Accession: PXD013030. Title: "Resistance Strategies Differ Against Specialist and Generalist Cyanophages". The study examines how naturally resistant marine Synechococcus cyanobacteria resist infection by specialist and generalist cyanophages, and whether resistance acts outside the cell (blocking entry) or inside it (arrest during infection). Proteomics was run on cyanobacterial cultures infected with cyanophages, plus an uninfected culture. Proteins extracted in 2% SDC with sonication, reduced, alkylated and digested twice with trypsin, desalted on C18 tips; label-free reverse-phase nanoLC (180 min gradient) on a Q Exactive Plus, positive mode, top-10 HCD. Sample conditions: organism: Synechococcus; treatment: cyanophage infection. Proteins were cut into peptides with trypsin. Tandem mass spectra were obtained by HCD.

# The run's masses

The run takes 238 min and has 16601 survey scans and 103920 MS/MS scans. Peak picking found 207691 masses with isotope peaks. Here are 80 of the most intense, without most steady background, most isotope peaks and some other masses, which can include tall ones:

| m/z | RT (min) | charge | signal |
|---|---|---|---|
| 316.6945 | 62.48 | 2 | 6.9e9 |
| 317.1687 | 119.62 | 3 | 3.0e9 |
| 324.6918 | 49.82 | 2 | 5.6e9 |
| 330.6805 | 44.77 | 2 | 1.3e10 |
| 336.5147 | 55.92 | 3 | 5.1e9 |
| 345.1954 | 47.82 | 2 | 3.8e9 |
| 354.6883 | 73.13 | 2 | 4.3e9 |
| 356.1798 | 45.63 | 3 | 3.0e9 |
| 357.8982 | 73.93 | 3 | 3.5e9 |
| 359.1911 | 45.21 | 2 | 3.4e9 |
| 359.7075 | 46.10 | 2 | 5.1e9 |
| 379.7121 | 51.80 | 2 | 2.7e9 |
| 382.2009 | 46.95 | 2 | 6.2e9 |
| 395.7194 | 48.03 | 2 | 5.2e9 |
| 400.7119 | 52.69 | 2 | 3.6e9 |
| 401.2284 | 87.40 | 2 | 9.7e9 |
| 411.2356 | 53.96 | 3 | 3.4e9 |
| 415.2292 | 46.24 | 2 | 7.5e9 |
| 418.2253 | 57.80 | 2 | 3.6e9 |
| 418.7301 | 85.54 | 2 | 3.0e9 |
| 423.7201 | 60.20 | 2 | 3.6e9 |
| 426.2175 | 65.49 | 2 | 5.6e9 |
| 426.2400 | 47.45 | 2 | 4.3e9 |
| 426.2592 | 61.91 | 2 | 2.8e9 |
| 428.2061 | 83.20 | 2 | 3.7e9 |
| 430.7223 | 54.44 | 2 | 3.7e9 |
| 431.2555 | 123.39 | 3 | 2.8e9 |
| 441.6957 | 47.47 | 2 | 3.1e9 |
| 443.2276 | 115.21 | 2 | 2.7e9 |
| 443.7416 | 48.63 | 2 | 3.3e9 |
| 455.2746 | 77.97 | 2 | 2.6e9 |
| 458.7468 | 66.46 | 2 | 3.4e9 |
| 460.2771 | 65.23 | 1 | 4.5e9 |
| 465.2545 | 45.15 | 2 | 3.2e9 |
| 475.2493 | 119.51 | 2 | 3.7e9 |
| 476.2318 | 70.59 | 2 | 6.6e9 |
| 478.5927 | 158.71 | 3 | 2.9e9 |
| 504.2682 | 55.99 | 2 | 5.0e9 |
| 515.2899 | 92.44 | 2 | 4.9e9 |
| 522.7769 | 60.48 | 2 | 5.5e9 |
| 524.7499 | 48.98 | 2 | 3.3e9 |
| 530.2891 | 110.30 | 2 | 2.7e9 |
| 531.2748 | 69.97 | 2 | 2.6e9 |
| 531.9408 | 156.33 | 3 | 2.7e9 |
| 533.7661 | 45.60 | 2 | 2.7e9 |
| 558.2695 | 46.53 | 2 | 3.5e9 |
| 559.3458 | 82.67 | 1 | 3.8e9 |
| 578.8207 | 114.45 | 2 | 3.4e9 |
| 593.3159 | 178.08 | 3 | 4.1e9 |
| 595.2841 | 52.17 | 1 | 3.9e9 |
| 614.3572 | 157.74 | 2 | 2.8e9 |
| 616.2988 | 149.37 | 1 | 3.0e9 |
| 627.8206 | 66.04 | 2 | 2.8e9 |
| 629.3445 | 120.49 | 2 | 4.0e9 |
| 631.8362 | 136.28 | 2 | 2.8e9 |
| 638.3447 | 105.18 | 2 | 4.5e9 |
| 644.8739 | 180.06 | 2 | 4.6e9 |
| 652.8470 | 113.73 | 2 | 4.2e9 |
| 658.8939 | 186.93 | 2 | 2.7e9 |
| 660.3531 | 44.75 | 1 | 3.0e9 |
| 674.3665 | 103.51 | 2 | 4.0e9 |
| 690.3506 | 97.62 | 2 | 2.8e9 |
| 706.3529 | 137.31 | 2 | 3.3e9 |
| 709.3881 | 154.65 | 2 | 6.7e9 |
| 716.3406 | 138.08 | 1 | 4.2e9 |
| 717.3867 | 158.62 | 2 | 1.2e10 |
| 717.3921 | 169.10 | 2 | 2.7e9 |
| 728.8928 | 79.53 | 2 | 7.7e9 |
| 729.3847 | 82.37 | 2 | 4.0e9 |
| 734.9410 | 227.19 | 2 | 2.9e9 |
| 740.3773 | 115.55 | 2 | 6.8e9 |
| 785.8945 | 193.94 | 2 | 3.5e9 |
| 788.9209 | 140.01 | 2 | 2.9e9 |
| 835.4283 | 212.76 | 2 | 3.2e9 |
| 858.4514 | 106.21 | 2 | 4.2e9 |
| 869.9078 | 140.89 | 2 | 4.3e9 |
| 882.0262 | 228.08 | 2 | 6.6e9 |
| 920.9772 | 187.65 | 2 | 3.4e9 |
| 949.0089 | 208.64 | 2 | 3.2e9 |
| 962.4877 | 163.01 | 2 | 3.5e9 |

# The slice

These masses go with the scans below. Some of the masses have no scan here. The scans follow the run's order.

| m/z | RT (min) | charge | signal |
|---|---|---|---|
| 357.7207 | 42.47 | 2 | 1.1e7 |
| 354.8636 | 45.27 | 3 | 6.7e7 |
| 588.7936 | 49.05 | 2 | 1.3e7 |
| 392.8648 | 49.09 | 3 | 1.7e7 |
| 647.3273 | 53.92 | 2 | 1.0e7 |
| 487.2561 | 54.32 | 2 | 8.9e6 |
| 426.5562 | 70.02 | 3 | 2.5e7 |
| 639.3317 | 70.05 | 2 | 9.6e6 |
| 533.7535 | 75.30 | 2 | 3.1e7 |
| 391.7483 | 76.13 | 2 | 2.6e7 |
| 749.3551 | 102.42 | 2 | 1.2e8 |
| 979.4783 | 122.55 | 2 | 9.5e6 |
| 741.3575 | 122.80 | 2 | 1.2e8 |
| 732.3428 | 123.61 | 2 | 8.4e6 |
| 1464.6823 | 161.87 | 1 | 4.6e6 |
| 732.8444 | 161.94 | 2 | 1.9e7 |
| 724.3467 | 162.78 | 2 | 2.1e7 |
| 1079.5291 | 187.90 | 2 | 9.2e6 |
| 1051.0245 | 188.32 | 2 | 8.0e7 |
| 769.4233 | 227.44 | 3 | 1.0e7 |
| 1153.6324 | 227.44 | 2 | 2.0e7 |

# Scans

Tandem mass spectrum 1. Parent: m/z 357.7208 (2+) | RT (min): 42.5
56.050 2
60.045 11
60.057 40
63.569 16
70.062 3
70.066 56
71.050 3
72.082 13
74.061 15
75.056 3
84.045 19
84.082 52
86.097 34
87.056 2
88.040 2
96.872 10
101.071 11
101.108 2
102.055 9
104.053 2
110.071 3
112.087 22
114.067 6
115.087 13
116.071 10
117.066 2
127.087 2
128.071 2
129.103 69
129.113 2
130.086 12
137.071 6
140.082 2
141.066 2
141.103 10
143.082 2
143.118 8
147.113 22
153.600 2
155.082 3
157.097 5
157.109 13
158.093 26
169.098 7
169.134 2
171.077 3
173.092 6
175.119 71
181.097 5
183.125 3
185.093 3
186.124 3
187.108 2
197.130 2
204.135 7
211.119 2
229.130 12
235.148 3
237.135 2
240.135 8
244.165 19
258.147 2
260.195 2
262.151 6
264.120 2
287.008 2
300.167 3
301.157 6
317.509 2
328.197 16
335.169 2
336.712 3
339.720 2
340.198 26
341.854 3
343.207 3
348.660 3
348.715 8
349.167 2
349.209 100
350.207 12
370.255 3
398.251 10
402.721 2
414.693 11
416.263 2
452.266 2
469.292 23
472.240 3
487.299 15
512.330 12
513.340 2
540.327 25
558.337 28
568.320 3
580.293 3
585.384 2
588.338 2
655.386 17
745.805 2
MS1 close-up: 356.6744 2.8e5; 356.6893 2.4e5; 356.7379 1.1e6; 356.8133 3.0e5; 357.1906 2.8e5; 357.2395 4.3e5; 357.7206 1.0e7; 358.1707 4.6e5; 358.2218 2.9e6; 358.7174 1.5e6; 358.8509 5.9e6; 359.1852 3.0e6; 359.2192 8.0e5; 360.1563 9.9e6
Peptide: RAAVAAR
Match confidence: 90%
Assignments: immonium V (72.082) | immonium R-NH3 (112.087) | a1 (129.113) | y1-H2O (157.109) | y1-NH3 (158.093) | y1 (175.119) | b2-NH3 (211.119) | y2-NH3 (229.130) | b5²⁺ (235.148) | b6-NH3²⁺ (262.151) | y3-NH3 (300.167) | precursor-H2O²⁺ (348.715) | precursor-NH3²⁺ (349.209) | a4 (370.255) | b4 (398.251) | y4 (416.263) | b5-NH3 (452.266) | b5 (469.292) | y5 (487.299) | a6 (512.330) | b6 (540.327) | y6 (558.337)

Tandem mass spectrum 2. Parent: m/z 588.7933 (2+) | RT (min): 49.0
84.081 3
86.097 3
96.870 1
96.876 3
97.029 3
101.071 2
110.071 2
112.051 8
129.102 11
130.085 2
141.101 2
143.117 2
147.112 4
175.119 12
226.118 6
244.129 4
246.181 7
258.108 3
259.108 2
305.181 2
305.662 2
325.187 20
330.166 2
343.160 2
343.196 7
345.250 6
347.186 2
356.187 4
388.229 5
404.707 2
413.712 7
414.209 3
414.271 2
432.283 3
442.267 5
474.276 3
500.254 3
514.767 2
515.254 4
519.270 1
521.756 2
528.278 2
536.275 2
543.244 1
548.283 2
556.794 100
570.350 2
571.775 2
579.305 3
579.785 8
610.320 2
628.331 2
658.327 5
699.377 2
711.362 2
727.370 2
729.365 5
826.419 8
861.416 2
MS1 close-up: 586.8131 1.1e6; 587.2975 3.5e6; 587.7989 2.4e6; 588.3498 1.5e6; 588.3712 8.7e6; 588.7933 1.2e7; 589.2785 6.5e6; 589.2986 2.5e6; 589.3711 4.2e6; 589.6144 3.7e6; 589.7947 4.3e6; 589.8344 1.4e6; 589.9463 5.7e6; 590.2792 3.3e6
Peptide: AGREEALM[Oxidation]QR
Match confidence: 90%
Assignments: immonium L/I (86.097) | a2 (101.071) | y1 (175.119) | b4 (414.209) | a5 (515.254) | b5 (543.244) | precursor-CH4SO²⁺ (556.794) | precursor-H2O²⁺ (579.785) | a7 (699.377) | b7 (727.370)

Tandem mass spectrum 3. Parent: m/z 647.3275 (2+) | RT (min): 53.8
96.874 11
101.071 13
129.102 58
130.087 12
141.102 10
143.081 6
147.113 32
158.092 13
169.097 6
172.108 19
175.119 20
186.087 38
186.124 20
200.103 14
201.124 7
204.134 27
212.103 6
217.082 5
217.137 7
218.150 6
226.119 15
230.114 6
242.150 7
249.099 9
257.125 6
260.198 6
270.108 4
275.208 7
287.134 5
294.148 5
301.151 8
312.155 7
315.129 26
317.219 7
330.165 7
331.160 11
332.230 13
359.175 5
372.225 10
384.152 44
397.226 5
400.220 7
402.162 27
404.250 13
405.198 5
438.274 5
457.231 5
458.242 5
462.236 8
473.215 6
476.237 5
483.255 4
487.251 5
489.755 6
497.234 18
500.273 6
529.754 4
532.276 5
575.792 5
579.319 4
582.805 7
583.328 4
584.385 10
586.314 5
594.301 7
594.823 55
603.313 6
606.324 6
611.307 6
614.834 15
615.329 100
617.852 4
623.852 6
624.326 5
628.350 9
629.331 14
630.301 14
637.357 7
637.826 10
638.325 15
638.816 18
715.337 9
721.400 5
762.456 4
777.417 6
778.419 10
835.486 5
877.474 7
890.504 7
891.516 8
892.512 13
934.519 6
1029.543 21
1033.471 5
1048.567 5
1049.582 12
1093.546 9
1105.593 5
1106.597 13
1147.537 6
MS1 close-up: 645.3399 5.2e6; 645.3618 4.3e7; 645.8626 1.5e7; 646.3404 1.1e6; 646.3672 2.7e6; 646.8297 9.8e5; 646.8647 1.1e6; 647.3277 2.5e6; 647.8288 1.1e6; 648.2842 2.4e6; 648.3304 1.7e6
Peptide: LSDRQDLM[Oxidation]TAK
Match confidence: 90%
Assignments: immonium Q (101.071) | y1-H2O (129.102) | y1-NH3 (130.087) | y1 (147.113) | b2 (201.124) | y2 (218.150) | y8²⁺ (489.755) | b9-H2O²⁺ (529.754) | y5 (579.319) | precursor-CH4SO²⁺ (615.329) | precursor-H2O²⁺ (638.325) | precursor-NH3²⁺ (638.816) | b6 (715.337) | b10 (1147.537)

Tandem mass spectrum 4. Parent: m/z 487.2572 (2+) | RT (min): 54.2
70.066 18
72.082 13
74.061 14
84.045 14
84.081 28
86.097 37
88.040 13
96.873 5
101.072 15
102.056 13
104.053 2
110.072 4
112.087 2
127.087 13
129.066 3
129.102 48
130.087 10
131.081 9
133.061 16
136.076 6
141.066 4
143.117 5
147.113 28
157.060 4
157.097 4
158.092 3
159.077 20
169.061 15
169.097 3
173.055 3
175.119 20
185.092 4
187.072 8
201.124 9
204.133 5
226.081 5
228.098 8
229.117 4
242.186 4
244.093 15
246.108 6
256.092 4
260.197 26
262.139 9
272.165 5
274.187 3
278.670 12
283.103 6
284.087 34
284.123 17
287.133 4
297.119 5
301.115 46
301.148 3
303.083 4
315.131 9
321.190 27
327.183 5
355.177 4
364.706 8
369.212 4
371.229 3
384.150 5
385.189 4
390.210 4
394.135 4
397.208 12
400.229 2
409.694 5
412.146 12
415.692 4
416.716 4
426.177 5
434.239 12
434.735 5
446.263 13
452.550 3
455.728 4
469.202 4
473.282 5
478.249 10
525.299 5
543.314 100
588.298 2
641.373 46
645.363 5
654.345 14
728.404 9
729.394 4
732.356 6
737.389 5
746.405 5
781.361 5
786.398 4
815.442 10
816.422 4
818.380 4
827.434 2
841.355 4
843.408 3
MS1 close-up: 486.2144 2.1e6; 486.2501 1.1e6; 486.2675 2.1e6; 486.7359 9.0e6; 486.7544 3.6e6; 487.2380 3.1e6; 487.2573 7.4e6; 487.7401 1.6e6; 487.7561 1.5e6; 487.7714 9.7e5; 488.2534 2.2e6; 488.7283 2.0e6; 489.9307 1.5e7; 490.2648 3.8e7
Peptide: TGSSPALNAR
Match confidence: 99%
Assignments: immonium P (70.066) | a1 (74.061) | immonium L/I (86.097) | immonium R-NH3 (112.087) | a2 (131.081) | b2-H2O (141.066) | y1-NH3 (158.092) | b2 (159.077) | y1 (175.119) | b3-H2O (228.098) | b3 (246.108) | b4-H2O (315.131) | y6²⁺ (321.190) | y7²⁺ (364.706) | SPAL internal (369.212) | y4 (473.282) | precursor-H2O²⁺ (478.249) | y6 (641.373) | y7 (728.404) | y8 (815.442)

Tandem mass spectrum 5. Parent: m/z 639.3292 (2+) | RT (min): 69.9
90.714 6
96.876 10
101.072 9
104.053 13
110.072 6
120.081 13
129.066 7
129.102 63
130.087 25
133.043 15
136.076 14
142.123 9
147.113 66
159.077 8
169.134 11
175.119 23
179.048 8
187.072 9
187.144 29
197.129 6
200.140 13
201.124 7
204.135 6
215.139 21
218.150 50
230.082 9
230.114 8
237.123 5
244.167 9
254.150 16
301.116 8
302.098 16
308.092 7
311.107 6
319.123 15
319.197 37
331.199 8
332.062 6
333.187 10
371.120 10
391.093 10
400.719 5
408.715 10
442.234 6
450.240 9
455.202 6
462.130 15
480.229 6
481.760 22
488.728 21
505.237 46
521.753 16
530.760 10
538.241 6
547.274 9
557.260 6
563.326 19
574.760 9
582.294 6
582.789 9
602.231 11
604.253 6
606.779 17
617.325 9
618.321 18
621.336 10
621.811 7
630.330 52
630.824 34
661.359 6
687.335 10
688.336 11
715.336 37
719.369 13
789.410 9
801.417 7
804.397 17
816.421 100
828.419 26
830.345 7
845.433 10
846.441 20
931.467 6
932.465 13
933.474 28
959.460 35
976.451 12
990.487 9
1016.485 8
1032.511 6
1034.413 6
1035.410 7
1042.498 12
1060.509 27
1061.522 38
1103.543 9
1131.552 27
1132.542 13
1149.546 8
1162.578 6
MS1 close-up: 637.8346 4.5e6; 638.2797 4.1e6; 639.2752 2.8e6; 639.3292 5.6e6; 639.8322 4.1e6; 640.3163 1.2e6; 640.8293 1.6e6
Against scan 3, this peptide measures about 16.00 Da lighter. Shared peaks include scan 3's b2, b6, y1 and y2. Shifted by that mass, divided by the ion's charge: that scan's b10 to 1131.552, y5 to 563.326, y8²⁺ to 481.760.
Peptide: LSDRQDLMTAK
Match confidence: 99%
Assignments: immonium Q (101.072) | immonium M (104.053) | y1-H2O (129.102) | y1-NH3 (130.087) | y1 (147.113) | y2-H2O (200.140) | b2 (201.124) | y2 (218.150) | y3 (319.197) | y4 (450.240) | b8²⁺ (480.229) | y8²⁺ (481.760) | b9-H2O²⁺ (521.753) | b9²⁺ (530.760) | y5 (563.326) | b5-H2O (582.294) | y10²⁺ (582.789) | precursor-H2O²⁺ (630.330) | precursor-NH3²⁺ (630.824) | b6 (715.336) | b7 (828.419) | a8 (931.467) | b8 (959.460) | a9 (1032.511) | b9-H2O (1042.498) | b9 (1060.509) | b10 (1131.552)

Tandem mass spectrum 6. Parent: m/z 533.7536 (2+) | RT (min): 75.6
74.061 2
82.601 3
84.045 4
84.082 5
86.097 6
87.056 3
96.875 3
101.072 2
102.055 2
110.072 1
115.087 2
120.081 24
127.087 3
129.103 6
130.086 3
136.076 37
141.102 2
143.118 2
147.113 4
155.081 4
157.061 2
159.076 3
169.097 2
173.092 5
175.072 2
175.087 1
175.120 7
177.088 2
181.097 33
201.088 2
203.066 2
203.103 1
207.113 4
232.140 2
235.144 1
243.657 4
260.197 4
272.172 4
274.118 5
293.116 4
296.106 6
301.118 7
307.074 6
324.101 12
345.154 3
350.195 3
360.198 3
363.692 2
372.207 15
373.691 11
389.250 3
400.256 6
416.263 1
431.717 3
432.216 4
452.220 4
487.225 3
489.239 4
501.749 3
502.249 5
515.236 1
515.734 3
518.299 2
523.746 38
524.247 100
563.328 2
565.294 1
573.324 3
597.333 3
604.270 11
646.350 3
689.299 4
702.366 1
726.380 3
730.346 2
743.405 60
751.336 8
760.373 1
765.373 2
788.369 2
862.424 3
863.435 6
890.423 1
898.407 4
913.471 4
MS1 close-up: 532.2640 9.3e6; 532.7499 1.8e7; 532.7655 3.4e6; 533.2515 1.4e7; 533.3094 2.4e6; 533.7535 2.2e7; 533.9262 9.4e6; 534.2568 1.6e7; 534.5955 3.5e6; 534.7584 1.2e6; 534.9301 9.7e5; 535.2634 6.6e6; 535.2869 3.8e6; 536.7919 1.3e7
Peptide: YC[Carbamidomethyl]PQETLR
Match confidence: 99%
Assignments: immonium T (74.061) | immonium E-H2O (84.045) | immonium L/I (86.097) | immonium Q (101.072) | immonium E (102.055) | immonium Y (136.076) | y1 (175.120) | a2 (296.106) | b2 (324.101) | y6-NH3²⁺ (363.692) | y6²⁺ (372.207) | y3 (389.250) | y7²⁺ (452.220) | y4 (518.299) | y5 (646.350) | y6-NH3 (726.380) | y6 (743.405)

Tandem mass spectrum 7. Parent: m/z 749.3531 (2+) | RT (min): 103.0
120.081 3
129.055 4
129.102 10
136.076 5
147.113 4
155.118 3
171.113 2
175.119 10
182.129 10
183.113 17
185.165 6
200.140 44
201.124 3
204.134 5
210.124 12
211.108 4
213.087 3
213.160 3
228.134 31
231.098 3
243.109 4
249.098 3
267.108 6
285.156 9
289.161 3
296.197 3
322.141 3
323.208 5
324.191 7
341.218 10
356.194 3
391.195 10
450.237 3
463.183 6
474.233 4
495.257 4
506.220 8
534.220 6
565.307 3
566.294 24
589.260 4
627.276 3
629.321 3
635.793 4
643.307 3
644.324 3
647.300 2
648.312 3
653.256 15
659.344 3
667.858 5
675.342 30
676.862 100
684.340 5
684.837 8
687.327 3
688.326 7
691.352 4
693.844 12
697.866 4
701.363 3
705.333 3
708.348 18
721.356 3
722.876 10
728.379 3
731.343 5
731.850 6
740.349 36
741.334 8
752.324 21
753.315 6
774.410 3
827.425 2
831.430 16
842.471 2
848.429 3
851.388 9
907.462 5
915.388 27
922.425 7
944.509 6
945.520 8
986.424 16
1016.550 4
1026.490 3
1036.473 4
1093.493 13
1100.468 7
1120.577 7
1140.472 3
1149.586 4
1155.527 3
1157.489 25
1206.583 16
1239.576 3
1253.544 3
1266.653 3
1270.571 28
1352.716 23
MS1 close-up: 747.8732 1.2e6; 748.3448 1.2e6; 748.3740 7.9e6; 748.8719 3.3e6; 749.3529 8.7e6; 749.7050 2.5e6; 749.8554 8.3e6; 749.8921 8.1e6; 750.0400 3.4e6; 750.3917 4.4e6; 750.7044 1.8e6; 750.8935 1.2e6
Peptide: QVLGNAYVM[Oxidation]DSER
Match confidence: 99%
Assignments: immonium Y (136.076) | LG internal (171.113) | y1 (175.119) | VL-CO internal (185.165) | a2 (200.140) | b2-H2O (210.124) | b2-NH3 (211.108) | VL internal (213.160) | b2 (228.134) | GNA internal (243.109) | LGN internal (285.156) | b3-H2O (323.208) | b3-NH3 (324.191) | b3 (341.218) | LGNA internal (356.194) | y3 (391.195) | b5-NH3 (495.257) | y4 (506.220) | b6-H2O (565.307) | b6-NH3 (566.294) | y5-CH4SO (589.260) | y11-NH3²⁺ (627.276) | y11²⁺ (635.793) | y5 (653.256) | y6-CH4SO (688.326) | b7-H2O (728.379) | precursor-H2O²⁺ (740.349) | y6 (752.324) | y7-CH4SO (851.388) | y7 (915.388) | y8-CH4SO (922.425) | y8 (986.424) | y9-CH4SO (1036.473) | y10-CH4SO (1093.493) | y9 (1100.468) | y10-NH3 (1140.472) | y10 (1157.489) | y11-CH4SO (1206.583) | y11-NH3 (1253.544) | y11 (1270.571)

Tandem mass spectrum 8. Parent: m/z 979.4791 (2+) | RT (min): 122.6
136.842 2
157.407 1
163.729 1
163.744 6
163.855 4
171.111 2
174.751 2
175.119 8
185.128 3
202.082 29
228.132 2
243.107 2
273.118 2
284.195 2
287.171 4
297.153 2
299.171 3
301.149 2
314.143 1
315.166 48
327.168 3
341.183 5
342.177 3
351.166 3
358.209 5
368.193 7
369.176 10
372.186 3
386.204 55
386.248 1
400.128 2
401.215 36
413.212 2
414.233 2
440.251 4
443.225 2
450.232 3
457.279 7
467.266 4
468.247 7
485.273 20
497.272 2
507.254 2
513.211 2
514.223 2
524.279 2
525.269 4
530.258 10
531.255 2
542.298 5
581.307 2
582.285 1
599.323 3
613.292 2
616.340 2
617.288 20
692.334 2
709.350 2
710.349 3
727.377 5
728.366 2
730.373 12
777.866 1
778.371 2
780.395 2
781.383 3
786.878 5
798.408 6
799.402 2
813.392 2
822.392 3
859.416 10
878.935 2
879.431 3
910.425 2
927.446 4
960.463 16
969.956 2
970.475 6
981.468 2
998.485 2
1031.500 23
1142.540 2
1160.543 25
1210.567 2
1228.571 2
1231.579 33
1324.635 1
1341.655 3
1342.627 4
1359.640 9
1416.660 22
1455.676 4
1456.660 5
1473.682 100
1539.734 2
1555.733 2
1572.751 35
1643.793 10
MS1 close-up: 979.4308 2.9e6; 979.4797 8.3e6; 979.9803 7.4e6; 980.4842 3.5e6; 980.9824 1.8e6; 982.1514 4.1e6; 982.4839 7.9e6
Peptide: SNLAVGGQAEATELSEPER
Match confidence: 99%
Assignments: AV internal (171.111) | y1 (175.119) | LA internal (185.128) | b2 (202.082) | NL internal (228.132) | GGQ internal (243.107) | LAV internal (284.195) | a3 (287.171) | b3-H2O (297.153) | NLA internal (299.171) | GGQA internal (314.143) | b3 (315.166) | VGGQ internal (342.177) | a4 (358.209) | b4-H2O (368.193) | b4-NH3 (369.176) | b4 (386.204) | y3 (401.215) | a5 (457.279) | b5-H2O (467.266) | b5-NH3 (468.247) | b5 (485.273) | y9-H2O²⁺ (507.254) | b6-H2O (524.279) | b6-NH3 (525.269) | y4 (530.258) | b6 (542.298) | b7-H2O (581.307) | b7-NH3 (582.285) | y5 (617.288) | b8-NH3 (710.349) | b8 (727.377) | y6 (730.373) | y15-H2O²⁺ (777.866) | y15-NH3²⁺ (778.371) | b9-H2O (780.395) | b9-NH3 (781.383) | y15²⁺ (786.878) | b9 (798.408) | y16-H2O²⁺ (813.392) | y16²⁺ (822.392) | y7 (859.416) | y17²⁺ (878.935) | y17²⁺ iso1 (879.431) | b10-NH3 (910.425) | b10 (927.446) | y8 (960.463) | precursor-H2O²⁺ (970.475) | b11-NH3 (981.468) | b11 (998.485) | y9 (1031.500) | y10-H2O (1142.540) | y10 (1160.543) | b13-H2O (1210.567) | b13 (1228.571) | y11 (1231.579) | b14-NH3 (1324.635) | b14 (1341.655) | y12 (1359.640) | y13 (1416.660) | y14-H2O (1455.676) | y14-NH3 (1456.660) | y14 (1473.682) | b16-H2O (1539.734) | y15-NH3 (1555.733) | y15 (1572.751) | y16 (1643.793)

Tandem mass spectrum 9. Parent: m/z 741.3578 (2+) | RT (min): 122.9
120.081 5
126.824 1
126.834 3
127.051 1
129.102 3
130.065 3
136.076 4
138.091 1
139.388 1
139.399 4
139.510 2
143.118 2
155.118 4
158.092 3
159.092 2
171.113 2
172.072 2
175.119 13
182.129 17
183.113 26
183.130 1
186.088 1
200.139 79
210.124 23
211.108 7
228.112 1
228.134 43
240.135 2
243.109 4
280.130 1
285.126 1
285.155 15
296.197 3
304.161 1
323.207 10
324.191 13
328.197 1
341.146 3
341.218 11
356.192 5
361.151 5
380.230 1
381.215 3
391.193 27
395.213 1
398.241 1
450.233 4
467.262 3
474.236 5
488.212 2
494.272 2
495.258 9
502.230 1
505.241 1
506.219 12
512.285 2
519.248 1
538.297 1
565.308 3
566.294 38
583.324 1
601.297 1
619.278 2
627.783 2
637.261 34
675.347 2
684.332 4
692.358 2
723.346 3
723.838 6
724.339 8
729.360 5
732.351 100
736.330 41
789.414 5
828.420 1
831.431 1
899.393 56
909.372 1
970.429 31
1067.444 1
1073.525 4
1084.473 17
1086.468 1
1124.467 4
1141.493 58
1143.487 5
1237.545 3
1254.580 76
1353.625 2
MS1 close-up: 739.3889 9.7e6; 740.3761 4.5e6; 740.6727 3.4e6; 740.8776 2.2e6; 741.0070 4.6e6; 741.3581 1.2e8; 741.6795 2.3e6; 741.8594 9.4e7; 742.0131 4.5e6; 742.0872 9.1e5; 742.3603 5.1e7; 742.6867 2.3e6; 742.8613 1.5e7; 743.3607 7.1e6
Relative to scan 7, this peptide measures about 15.99 Da lighter. Shared peaks include scan 7's b2, b3, y1, y3 and y4. Moved by the same mass: that scan's y5 to 637.261, y6 to 736.330, y7 to 899.393, y8 to 970.429, y9 to 1084.473.
Peptide: QVLGNAYVMDSER
Match confidence: 99%
Assignments: immonium Y (136.076) | LG-CO internal (143.118) | y1-NH3 (158.092) | LG internal (171.113) | GN internal (172.072) | y1 (175.119) | NA internal (186.088) | a2 (200.139) | b2-H2O (210.124) | b2-NH3 (211.108) | b2 (228.134) | GNA internal (243.109) | LGN internal (285.155) | y2 (304.161) | b3-H2O (323.207) | b3-NH3 (324.191) | b3 (341.218) | LGNA internal (356.192) | b4-H2O (380.230) | b4-NH3 (381.215) | y3 (391.193) | b4 (398.241) | y4-H2O (488.212) | b5-H2O (494.272) | b5-NH3 (495.258) | y4 (506.219) | b5 (512.285) | b6-H2O (565.308) | b6-NH3 (566.294) | b6 (583.324) | y11-NH3²⁺ (619.278) | y5 (637.261) | b7-NH3 (729.360) | precursor-H2O²⁺ (732.351) | y6 (736.330) | b8-NH3 (828.420) | y7 (899.393) | y8 (970.429) | y9-NH3 (1067.444) | y9 (1084.473) | y10-NH3 (1124.467) | y10 (1141.493) | y11-NH3 (1237.545) | y11 (1254.580)

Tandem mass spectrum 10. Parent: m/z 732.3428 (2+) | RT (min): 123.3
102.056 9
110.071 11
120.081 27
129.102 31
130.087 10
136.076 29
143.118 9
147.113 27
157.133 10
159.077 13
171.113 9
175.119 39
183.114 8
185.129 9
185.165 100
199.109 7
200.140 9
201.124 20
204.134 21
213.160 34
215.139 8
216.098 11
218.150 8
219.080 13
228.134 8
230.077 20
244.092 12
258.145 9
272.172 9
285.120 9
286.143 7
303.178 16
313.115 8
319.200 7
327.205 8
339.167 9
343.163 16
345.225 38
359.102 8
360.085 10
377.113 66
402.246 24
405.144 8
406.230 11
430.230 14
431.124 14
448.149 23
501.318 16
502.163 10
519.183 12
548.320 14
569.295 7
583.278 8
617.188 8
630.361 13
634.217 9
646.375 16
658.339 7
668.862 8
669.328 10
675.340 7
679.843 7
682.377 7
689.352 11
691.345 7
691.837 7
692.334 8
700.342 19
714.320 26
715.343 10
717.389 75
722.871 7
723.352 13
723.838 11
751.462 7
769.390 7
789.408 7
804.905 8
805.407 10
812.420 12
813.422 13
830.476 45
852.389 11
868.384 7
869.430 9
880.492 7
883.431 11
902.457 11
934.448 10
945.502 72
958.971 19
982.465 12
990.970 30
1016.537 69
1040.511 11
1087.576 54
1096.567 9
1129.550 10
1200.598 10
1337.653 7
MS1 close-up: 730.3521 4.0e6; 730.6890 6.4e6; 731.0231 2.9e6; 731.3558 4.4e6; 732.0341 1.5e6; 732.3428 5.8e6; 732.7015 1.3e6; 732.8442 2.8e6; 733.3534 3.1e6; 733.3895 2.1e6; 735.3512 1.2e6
Peptide: DNM[Oxidation]AADISEVVQR
Match confidence: 99%
Assignments: immonium E (102.056) | y1 (175.119) | b2 (230.077) | y2 (303.178) | b3-CH4SO (313.115) | b3-H2O (359.102) | b3-NH3 (360.085) | b3 (377.113) | y3 (402.246) | M[Oxidation]AAD internal (405.144) | b4-NH3 (431.124) | b4 (448.149) | y4 (501.318) | b5-NH3 (502.163) | b5 (519.183) | b6-NH3 (617.188) | y5 (630.361) | b6 (634.217) | precursor-CH4SO²⁺ (700.342) | y6 (717.389) | precursor-NH3²⁺ (723.838) | y7 (830.476) | y8 (945.502) | y9 (1016.537) | y10 (1087.576)
Further peaks fit a co-eluting peptide: IVNEEASLHASNVM[Oxidation]LYSTAK, 3+, precursor 731.70. Ions: y1 (147.113) | b2 (213.160) | y2 (218.150) | y3 (319.200) | b3 (327.205) | y4 (406.230) | y5 (569.295) | y6 (682.377) | y10 (1129.550) | y11 (1200.598) | y12 (1337.653)

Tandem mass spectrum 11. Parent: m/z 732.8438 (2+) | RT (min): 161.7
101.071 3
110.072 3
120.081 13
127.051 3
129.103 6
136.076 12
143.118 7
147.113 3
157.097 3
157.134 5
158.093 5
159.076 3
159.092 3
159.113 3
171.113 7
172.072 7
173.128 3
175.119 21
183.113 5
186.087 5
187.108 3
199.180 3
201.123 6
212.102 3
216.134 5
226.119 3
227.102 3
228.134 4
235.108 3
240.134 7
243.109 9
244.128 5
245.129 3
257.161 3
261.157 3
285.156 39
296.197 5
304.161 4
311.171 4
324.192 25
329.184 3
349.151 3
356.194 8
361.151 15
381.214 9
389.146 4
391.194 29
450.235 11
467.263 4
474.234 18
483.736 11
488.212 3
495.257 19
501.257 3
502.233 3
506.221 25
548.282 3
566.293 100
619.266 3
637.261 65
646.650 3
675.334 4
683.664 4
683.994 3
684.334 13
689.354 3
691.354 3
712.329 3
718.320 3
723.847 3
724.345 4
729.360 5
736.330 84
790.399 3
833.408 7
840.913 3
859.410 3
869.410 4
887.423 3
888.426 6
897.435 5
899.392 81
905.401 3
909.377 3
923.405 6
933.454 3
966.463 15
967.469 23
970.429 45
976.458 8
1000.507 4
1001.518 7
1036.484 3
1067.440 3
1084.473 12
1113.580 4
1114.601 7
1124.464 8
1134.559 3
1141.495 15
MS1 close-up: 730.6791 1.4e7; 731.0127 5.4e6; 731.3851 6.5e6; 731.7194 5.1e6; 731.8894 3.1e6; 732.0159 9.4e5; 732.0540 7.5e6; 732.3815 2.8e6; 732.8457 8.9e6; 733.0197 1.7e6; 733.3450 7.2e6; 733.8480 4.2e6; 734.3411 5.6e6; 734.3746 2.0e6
Compared with scan 9, the neutral mass is about 17.03 Da lighter. Shared peaks include scan 9's y3, y4, y5, y6, y7, y8, y9 and y10. Moved by the same mass: scan 9's b3 to 324.192, b4 to 381.214, b5 to 495.257, b6 to 566.293.
Peptide: [Gln->pyro-Glu]-QVLGNAYVMDSER
Match confidence: 99%
Assignments: immonium Q (101.071) | immonium Y (136.076) | LG-CO internal (143.118) | y1-NH3 (158.093) | LG internal (171.113) | GN internal (172.072) | y1 (175.119) | a2 (183.113) | NA internal (186.087) | AY internal (235.108) | GNA internal (243.109) | LGN internal (285.156) | a3 (296.197) | y2 (304.161) | b3 (324.192) | NAY internal (349.151) | LGNA internal (356.194) | b4 (381.214) | y3 (391.194) | a5 (467.263) | y4-H2O (488.212) | b5 (495.257) | y4 (506.221) | b6-H2O (548.282) | b6 (566.293) | y5 (637.261) | b7-NH3 (712.329) | y6-H2O (718.320) | b7 (729.360) | y6 (736.330) | y7 (899.392) | y8 (970.429) | y9-NH3 (1067.440) | y9 (1084.473) | y10-NH3 (1124.464) | y10 (1141.495)

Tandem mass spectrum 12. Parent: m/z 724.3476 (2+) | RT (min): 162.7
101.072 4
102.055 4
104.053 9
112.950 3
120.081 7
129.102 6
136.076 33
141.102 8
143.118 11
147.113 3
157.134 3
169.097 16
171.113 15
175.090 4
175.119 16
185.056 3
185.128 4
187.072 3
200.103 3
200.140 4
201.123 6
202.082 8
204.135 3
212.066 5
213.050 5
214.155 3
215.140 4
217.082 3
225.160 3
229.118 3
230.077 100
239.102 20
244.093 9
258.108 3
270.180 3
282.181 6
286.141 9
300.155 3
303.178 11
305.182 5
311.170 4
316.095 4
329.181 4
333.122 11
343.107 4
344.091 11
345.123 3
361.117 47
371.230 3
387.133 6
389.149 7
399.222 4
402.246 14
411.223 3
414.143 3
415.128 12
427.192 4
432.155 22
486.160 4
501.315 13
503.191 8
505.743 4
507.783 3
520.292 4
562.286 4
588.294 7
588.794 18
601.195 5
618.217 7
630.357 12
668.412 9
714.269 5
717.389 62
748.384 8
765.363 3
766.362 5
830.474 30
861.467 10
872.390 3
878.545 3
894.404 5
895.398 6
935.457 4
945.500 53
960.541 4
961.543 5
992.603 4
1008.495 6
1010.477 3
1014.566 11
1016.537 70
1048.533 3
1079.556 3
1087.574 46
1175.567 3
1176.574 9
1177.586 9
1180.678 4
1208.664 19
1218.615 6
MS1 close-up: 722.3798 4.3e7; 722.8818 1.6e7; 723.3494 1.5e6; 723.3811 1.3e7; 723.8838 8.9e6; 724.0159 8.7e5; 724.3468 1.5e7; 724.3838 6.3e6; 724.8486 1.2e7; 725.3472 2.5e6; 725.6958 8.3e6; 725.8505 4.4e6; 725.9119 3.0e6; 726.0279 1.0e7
Compared with scan 10, this peptide measures about 15.99 Da lighter. Shared peaks include that scan's y3, y4, y5, y6, y7, y8, y9 and y10. Moved by the same mass: scan 10's b3 to 361.117, b4 to 432.155, b5 to 503.191, b6 to 618.217.
Peptide: DNMAADISEVVQR
Match confidence: 99%
Assignments: immonium Q (101.072) | immonium E (102.055) | immonium M (104.053) | y1 (175.119) | AD internal (187.072) | IS internal (201.123) | a2 (202.082) | b2-H2O (212.066) | b2-NH3 (213.050) | SE internal (217.082) | DI internal (229.118) | b2 (230.077) | AAD internal (258.108) | ADI internal (300.155) | y2 (303.178) | a3 (333.122) | b3-H2O (343.107) | b3-NH3 (344.091) | b3 (361.117) | MAAD internal (389.149) | y3 (402.246) | b4-H2O (414.143) | b4-NH3 (415.128) | b4 (432.155) | y4 (501.315) | b5 (503.191) | b6-NH3 (601.195) | b6 (618.217) | y5 (630.357) | b7-NH3 (714.269) | y6 (717.389) | y7 (830.474) | y8 (945.500) | y9 (1016.537) | y10 (1087.574) | y11 (1218.615)

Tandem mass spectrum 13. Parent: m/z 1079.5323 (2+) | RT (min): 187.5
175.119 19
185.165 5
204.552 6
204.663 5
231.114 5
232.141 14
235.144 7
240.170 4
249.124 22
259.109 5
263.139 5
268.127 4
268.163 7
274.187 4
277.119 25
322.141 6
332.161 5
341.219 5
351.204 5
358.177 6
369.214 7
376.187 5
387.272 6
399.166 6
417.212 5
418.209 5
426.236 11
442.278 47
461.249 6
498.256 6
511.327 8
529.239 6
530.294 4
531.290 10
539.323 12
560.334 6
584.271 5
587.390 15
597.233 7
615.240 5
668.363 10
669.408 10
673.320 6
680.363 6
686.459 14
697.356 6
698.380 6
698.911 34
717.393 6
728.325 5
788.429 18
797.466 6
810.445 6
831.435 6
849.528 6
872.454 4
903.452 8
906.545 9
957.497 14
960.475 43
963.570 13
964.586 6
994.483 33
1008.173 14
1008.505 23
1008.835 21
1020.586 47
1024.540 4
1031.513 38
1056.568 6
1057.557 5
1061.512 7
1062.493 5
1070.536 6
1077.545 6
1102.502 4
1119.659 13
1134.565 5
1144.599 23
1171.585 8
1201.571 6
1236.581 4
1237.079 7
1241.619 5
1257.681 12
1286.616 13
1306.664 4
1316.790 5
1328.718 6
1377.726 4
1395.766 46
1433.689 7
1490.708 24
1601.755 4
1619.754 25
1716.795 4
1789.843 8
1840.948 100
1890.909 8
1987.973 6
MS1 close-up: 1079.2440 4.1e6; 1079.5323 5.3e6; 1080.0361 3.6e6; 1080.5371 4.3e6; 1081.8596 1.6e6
Peptide: [Carbamidomethyl]-LPTGIEGFDDVC[Carbamidomethyl]QGGLPIGR
Match confidence: 85%
Next best: something else (15%)
Assignments: y1 (175.119) | y2 (232.141) | a2 (240.170) | a3 (341.219) | b3-H2O (351.204) | b3 (369.214) | b4 (426.236) | y4 (442.278) | PTGIE internal (498.256) | a5 (511.327) | b5 (539.323) | b6 (668.363) | y7 (669.408) | y8 (797.466) | b8 (872.454) | y9 (957.497) | y19²⁺ (994.483) | y10 (1056.568) | precursor-H2O²⁺ (1070.536) | b10 (1102.502) | y11 (1171.585) | b11 (1201.571) | y12 (1286.616) | y13 (1433.689) | y14 (1490.708) | y15-H2O (1601.755) | y15 (1619.754) | b16 (1716.795) | y17 (1789.843) | y18 (1890.909) | y19 (1987.973)

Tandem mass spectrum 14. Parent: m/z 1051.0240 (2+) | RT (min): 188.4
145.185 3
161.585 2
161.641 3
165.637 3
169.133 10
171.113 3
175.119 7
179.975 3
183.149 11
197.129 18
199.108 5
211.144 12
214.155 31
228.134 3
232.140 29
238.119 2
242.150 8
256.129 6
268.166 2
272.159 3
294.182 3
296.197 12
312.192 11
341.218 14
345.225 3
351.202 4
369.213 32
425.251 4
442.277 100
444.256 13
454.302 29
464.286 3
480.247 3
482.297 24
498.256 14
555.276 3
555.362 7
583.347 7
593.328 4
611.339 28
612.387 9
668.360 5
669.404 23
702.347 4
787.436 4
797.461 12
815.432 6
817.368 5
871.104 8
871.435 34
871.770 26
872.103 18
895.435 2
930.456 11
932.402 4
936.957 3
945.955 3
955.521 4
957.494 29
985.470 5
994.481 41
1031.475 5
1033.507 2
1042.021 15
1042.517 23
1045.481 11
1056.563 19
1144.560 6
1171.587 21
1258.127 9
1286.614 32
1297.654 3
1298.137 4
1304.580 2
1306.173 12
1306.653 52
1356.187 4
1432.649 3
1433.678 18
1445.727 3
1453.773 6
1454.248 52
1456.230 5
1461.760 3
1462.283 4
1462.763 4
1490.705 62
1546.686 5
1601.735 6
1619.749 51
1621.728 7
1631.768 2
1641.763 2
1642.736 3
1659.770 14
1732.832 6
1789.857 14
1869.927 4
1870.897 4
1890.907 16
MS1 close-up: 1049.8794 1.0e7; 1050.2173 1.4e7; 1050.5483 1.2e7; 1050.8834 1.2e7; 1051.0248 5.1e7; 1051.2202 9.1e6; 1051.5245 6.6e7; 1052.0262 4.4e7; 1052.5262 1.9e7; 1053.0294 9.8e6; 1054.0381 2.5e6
Relative to scan 13, this peptide measures about 57.02 Da lighter. Recurring here: scan 13's y11, y12, y13, y14, y15, y17, y18 and y19²⁺. Shifted by that mass: that scan's b3 to 312.192, b4 to 369.213, b5 to 482.297, b6 to 611.339, b8 to 815.432.
Peptide: LPTGIEGFDDVC[Carbamidomethyl]QGGLPIGR
Match confidence: 99%
Assignments: GI internal (171.113) | y1 (175.119) | a2 (183.149) | PT internal (199.108) | b2 (211.144) | GGL internal (228.134) | y2 (232.140) | PTG-H2O internal (238.119) | PTG internal (256.129) | GLP internal (268.166) | TGI internal (272.159) | b3-H2O (294.182) | b3 (312.192) | a4 (341.218) | y3 (345.225) | b4-H2O (351.202) | b4 (369.213) | y4-NH3 (425.251) | y4 (442.277) | a5 (454.302) | b5-H2O (464.286) | b5 (482.297) | PTGIE internal (498.256) | PTGIEG internal (555.276) | y5 (555.362) | a6 (583.347) | b6-H2O (593.328) | b6 (611.339) | y6 (612.387) | b7 (668.360) | y7 (669.404) | a8 (787.436) | y8 (797.461) | b8 (815.432) | y17²⁺ (895.435) | b9 (930.456) | y18-H2O²⁺ (936.957) | y18²⁺ (945.955) | y9 (957.494) | y19-H2O²⁺ (985.470) | y19²⁺ (994.481) | precursor-H2O²⁺ (1042.021) | precursor-NH3²⁺ (1042.517) | b10 (1045.481) | y10 (1056.563) | b11 (1144.560) | y11 (1171.587) | y12 (1286.614) | b12 (1304.580) | b13 (1432.649) | y13 (1433.678) | y14 (1490.705) | b15 (1546.686) | y15-H2O (1601.735) | y15 (1619.749) | a16 (1631.768) | b16-H2O (1641.763) | b16-NH3 (1642.736) | b16 (1659.770) | y16 (1732.832) | y17 (1789.857) | y18 (1890.907)

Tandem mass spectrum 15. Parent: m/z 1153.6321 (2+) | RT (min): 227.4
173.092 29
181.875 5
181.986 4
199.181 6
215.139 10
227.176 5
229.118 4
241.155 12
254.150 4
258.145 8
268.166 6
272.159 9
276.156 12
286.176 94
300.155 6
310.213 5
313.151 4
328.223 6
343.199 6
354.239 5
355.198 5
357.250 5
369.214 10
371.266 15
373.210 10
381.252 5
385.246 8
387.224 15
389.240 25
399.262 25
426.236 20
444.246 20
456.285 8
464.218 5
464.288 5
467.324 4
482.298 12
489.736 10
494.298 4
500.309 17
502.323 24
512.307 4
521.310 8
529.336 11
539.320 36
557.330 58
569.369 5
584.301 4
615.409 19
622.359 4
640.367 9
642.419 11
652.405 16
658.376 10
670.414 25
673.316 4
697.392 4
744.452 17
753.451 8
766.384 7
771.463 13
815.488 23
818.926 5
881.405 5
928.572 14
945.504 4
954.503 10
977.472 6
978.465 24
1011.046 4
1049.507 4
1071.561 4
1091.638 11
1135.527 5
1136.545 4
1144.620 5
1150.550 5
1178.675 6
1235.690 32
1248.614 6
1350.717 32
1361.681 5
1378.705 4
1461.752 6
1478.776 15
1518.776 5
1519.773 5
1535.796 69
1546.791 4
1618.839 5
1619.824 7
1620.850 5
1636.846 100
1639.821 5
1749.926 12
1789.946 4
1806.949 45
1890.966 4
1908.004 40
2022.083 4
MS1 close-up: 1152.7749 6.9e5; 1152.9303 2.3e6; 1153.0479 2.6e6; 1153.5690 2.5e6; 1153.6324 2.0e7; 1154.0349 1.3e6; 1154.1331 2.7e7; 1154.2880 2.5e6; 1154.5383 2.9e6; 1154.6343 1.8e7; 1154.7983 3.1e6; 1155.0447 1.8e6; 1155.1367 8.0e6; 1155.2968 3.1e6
Peptide: TALITGITGQDGSYLAELLLEK
Match confidence: 99%
Assignments: b2 (173.092) | LI-CO internal (199.181) | IT internal (215.139) | LI internal (227.176) | ITG-H2O internal (254.150) | y2-H2O (258.145) | b3-H2O (268.166) | ITG internal (272.159) | y2 (276.156) | b3 (286.176) | LIT-H2O internal (310.213) | LIT internal (328.223) | a4 (371.266) | TGIT internal (373.210) | b4-H2O (381.252) | LITG internal (385.246) | y3 (389.240) | b4 (399.262) | b5-H2O (482.298) | b5 (500.309) | y4 (502.323) | a6 (529.336) | b6-H2O (539.320) | b6 (557.330) | y5 (615.409) | a7 (642.419) | b7-H2O (652.405) | b7 (670.414) | y6 (744.452) | b8-H2O (753.451) | b8 (771.463) | y7 (815.488) | y15²⁺ (818.926) | y8 (928.572) | y18-H2O²⁺ (945.504) | y18²⁺ (954.503) | y19²⁺ (1011.046) | b11 (1071.561) | y9 (1091.638) | precursor-H2O²⁺ (1144.620) | y10 (1178.675) | y11 (1235.690) | y12 (1350.717) | y13-NH3 (1461.752) | y13 (1478.776) | y14-NH3 (1518.776) | y14-NH3 iso1 (1519.773) | y14 (1535.796) | y15-H2O (1618.839) | y15-NH3 (1619.824) | y15 (1636.846) | y16 (1749.926) | y17 (1806.949) | y18-NH3 (1890.966) | y18 (1908.004)

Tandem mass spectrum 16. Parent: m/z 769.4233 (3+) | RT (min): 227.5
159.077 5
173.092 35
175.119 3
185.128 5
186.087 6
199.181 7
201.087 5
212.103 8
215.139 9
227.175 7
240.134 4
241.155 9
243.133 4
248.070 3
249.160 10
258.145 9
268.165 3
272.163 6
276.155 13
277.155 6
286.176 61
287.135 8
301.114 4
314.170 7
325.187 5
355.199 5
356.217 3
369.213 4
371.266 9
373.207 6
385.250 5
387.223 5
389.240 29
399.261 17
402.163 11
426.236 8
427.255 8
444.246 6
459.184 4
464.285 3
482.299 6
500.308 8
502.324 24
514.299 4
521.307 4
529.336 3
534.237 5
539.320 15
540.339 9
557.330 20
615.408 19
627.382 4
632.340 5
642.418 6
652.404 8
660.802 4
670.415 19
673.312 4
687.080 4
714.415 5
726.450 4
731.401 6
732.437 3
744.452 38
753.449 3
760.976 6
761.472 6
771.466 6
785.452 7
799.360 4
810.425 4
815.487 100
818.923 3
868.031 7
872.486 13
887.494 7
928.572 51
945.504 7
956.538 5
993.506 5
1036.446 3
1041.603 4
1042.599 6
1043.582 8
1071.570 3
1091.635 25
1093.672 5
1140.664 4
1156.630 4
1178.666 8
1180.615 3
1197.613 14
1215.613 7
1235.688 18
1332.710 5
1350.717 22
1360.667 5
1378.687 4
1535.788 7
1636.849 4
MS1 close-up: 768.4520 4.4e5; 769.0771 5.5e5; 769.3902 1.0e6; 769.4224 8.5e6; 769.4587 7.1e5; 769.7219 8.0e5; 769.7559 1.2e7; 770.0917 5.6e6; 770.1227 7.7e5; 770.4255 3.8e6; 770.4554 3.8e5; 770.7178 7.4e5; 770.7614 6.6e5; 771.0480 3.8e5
The same neutral mass as scan 15, at another charge and at about the same time. Recurring here: that scan's y8, y9, y10, y11, y12, y14, y15 and y15²⁺.
Peptide: TALITGITGQDGSYLAELLLEK
Match confidence: 99%
Assignments: TG internal (159.077) | b2 (173.092) | AL internal (185.128) | GQ internal (186.087) | LI-CO internal (199.181) | AE internal (201.087) | IT internal (215.139) | LI internal (227.175) | EL internal (243.133) | YL-CO internal (249.160) | y2-H2O (258.145) | b3-H2O (268.165) | ITG internal (272.163) | y2 (276.155) | YL internal (277.155) | b3 (286.176) | TGQ internal (287.135) | GQD internal (301.114) | LAE internal (314.170) | ELL internal (356.217) | a4 (371.266) | TGIT internal (373.207) | y3 (389.240) | b4 (399.261) | TGQD internal (402.163) | LAEL internal (427.255) | b5-H2O (482.299) | b5 (500.308) | y4 (502.324) | a6 (529.336) | b6-H2O (539.320) | b6 (557.330) | y5 (615.408) | a7 (642.418) | b7-H2O (652.404) | b7 (670.415) | y6 (744.452) | b8-H2O (753.449) | b8 (771.466) | y7 (815.487) | y15²⁺ (818.923) | y8 (928.572) | y18-H2O²⁺ (945.504) | b10 (956.538) | b11 (1071.570) | y9 (1091.635) | y10 (1178.666) | b13-H2O (1197.613) | b13 (1215.613) | y11 (1235.688) | y12-H2O (1332.710) | y12 (1350.717) | b14-H2O (1360.667) | b14 (1378.687) | y14 (1535.788) | y15 (1636.849)

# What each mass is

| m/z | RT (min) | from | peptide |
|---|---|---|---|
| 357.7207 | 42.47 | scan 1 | RAAVAAR |
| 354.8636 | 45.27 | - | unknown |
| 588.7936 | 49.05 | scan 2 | AGREEALM[Oxidation]QR |
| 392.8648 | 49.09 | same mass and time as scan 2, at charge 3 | AGREEALM[Oxidation]QR |
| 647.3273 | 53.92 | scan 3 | LSDRQDLM[Oxidation]TAK |
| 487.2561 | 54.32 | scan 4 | TGSSPALNAR |
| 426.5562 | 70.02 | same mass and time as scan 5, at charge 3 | LSDRQDLMTAK |
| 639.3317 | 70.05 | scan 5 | LSDRQDLMTAK |
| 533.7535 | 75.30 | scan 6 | YC[Carbamidomethyl]PQETLR |
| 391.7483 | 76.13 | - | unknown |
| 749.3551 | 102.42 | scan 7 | QVLGNAYVM[Oxidation]DSER |
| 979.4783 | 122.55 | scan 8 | SNLAVGGQAEATELSEPER |
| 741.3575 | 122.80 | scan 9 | QVLGNAYVMDSER |
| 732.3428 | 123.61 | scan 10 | DNM[Oxidation]AADISEVVQR |
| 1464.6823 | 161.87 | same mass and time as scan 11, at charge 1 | [Gln->pyro-Glu]-QVLGNAYVMDSER |
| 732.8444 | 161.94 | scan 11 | [Gln->pyro-Glu]-QVLGNAYVMDSER |
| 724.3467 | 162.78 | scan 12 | DNMAADISEVVQR |
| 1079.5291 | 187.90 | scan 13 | [Carbamidomethyl]-LPTGIEGFDDVC[Carbamidomethyl]QGGLPIGR |
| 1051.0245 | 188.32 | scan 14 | LPTGIEGFDDVC[Carbamidomethyl]QGGLPIGR |
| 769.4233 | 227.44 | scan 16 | TALITGITGQDGSYLAELLLEK |
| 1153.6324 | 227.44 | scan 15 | TALITGITGQDGSYLAELLLEK |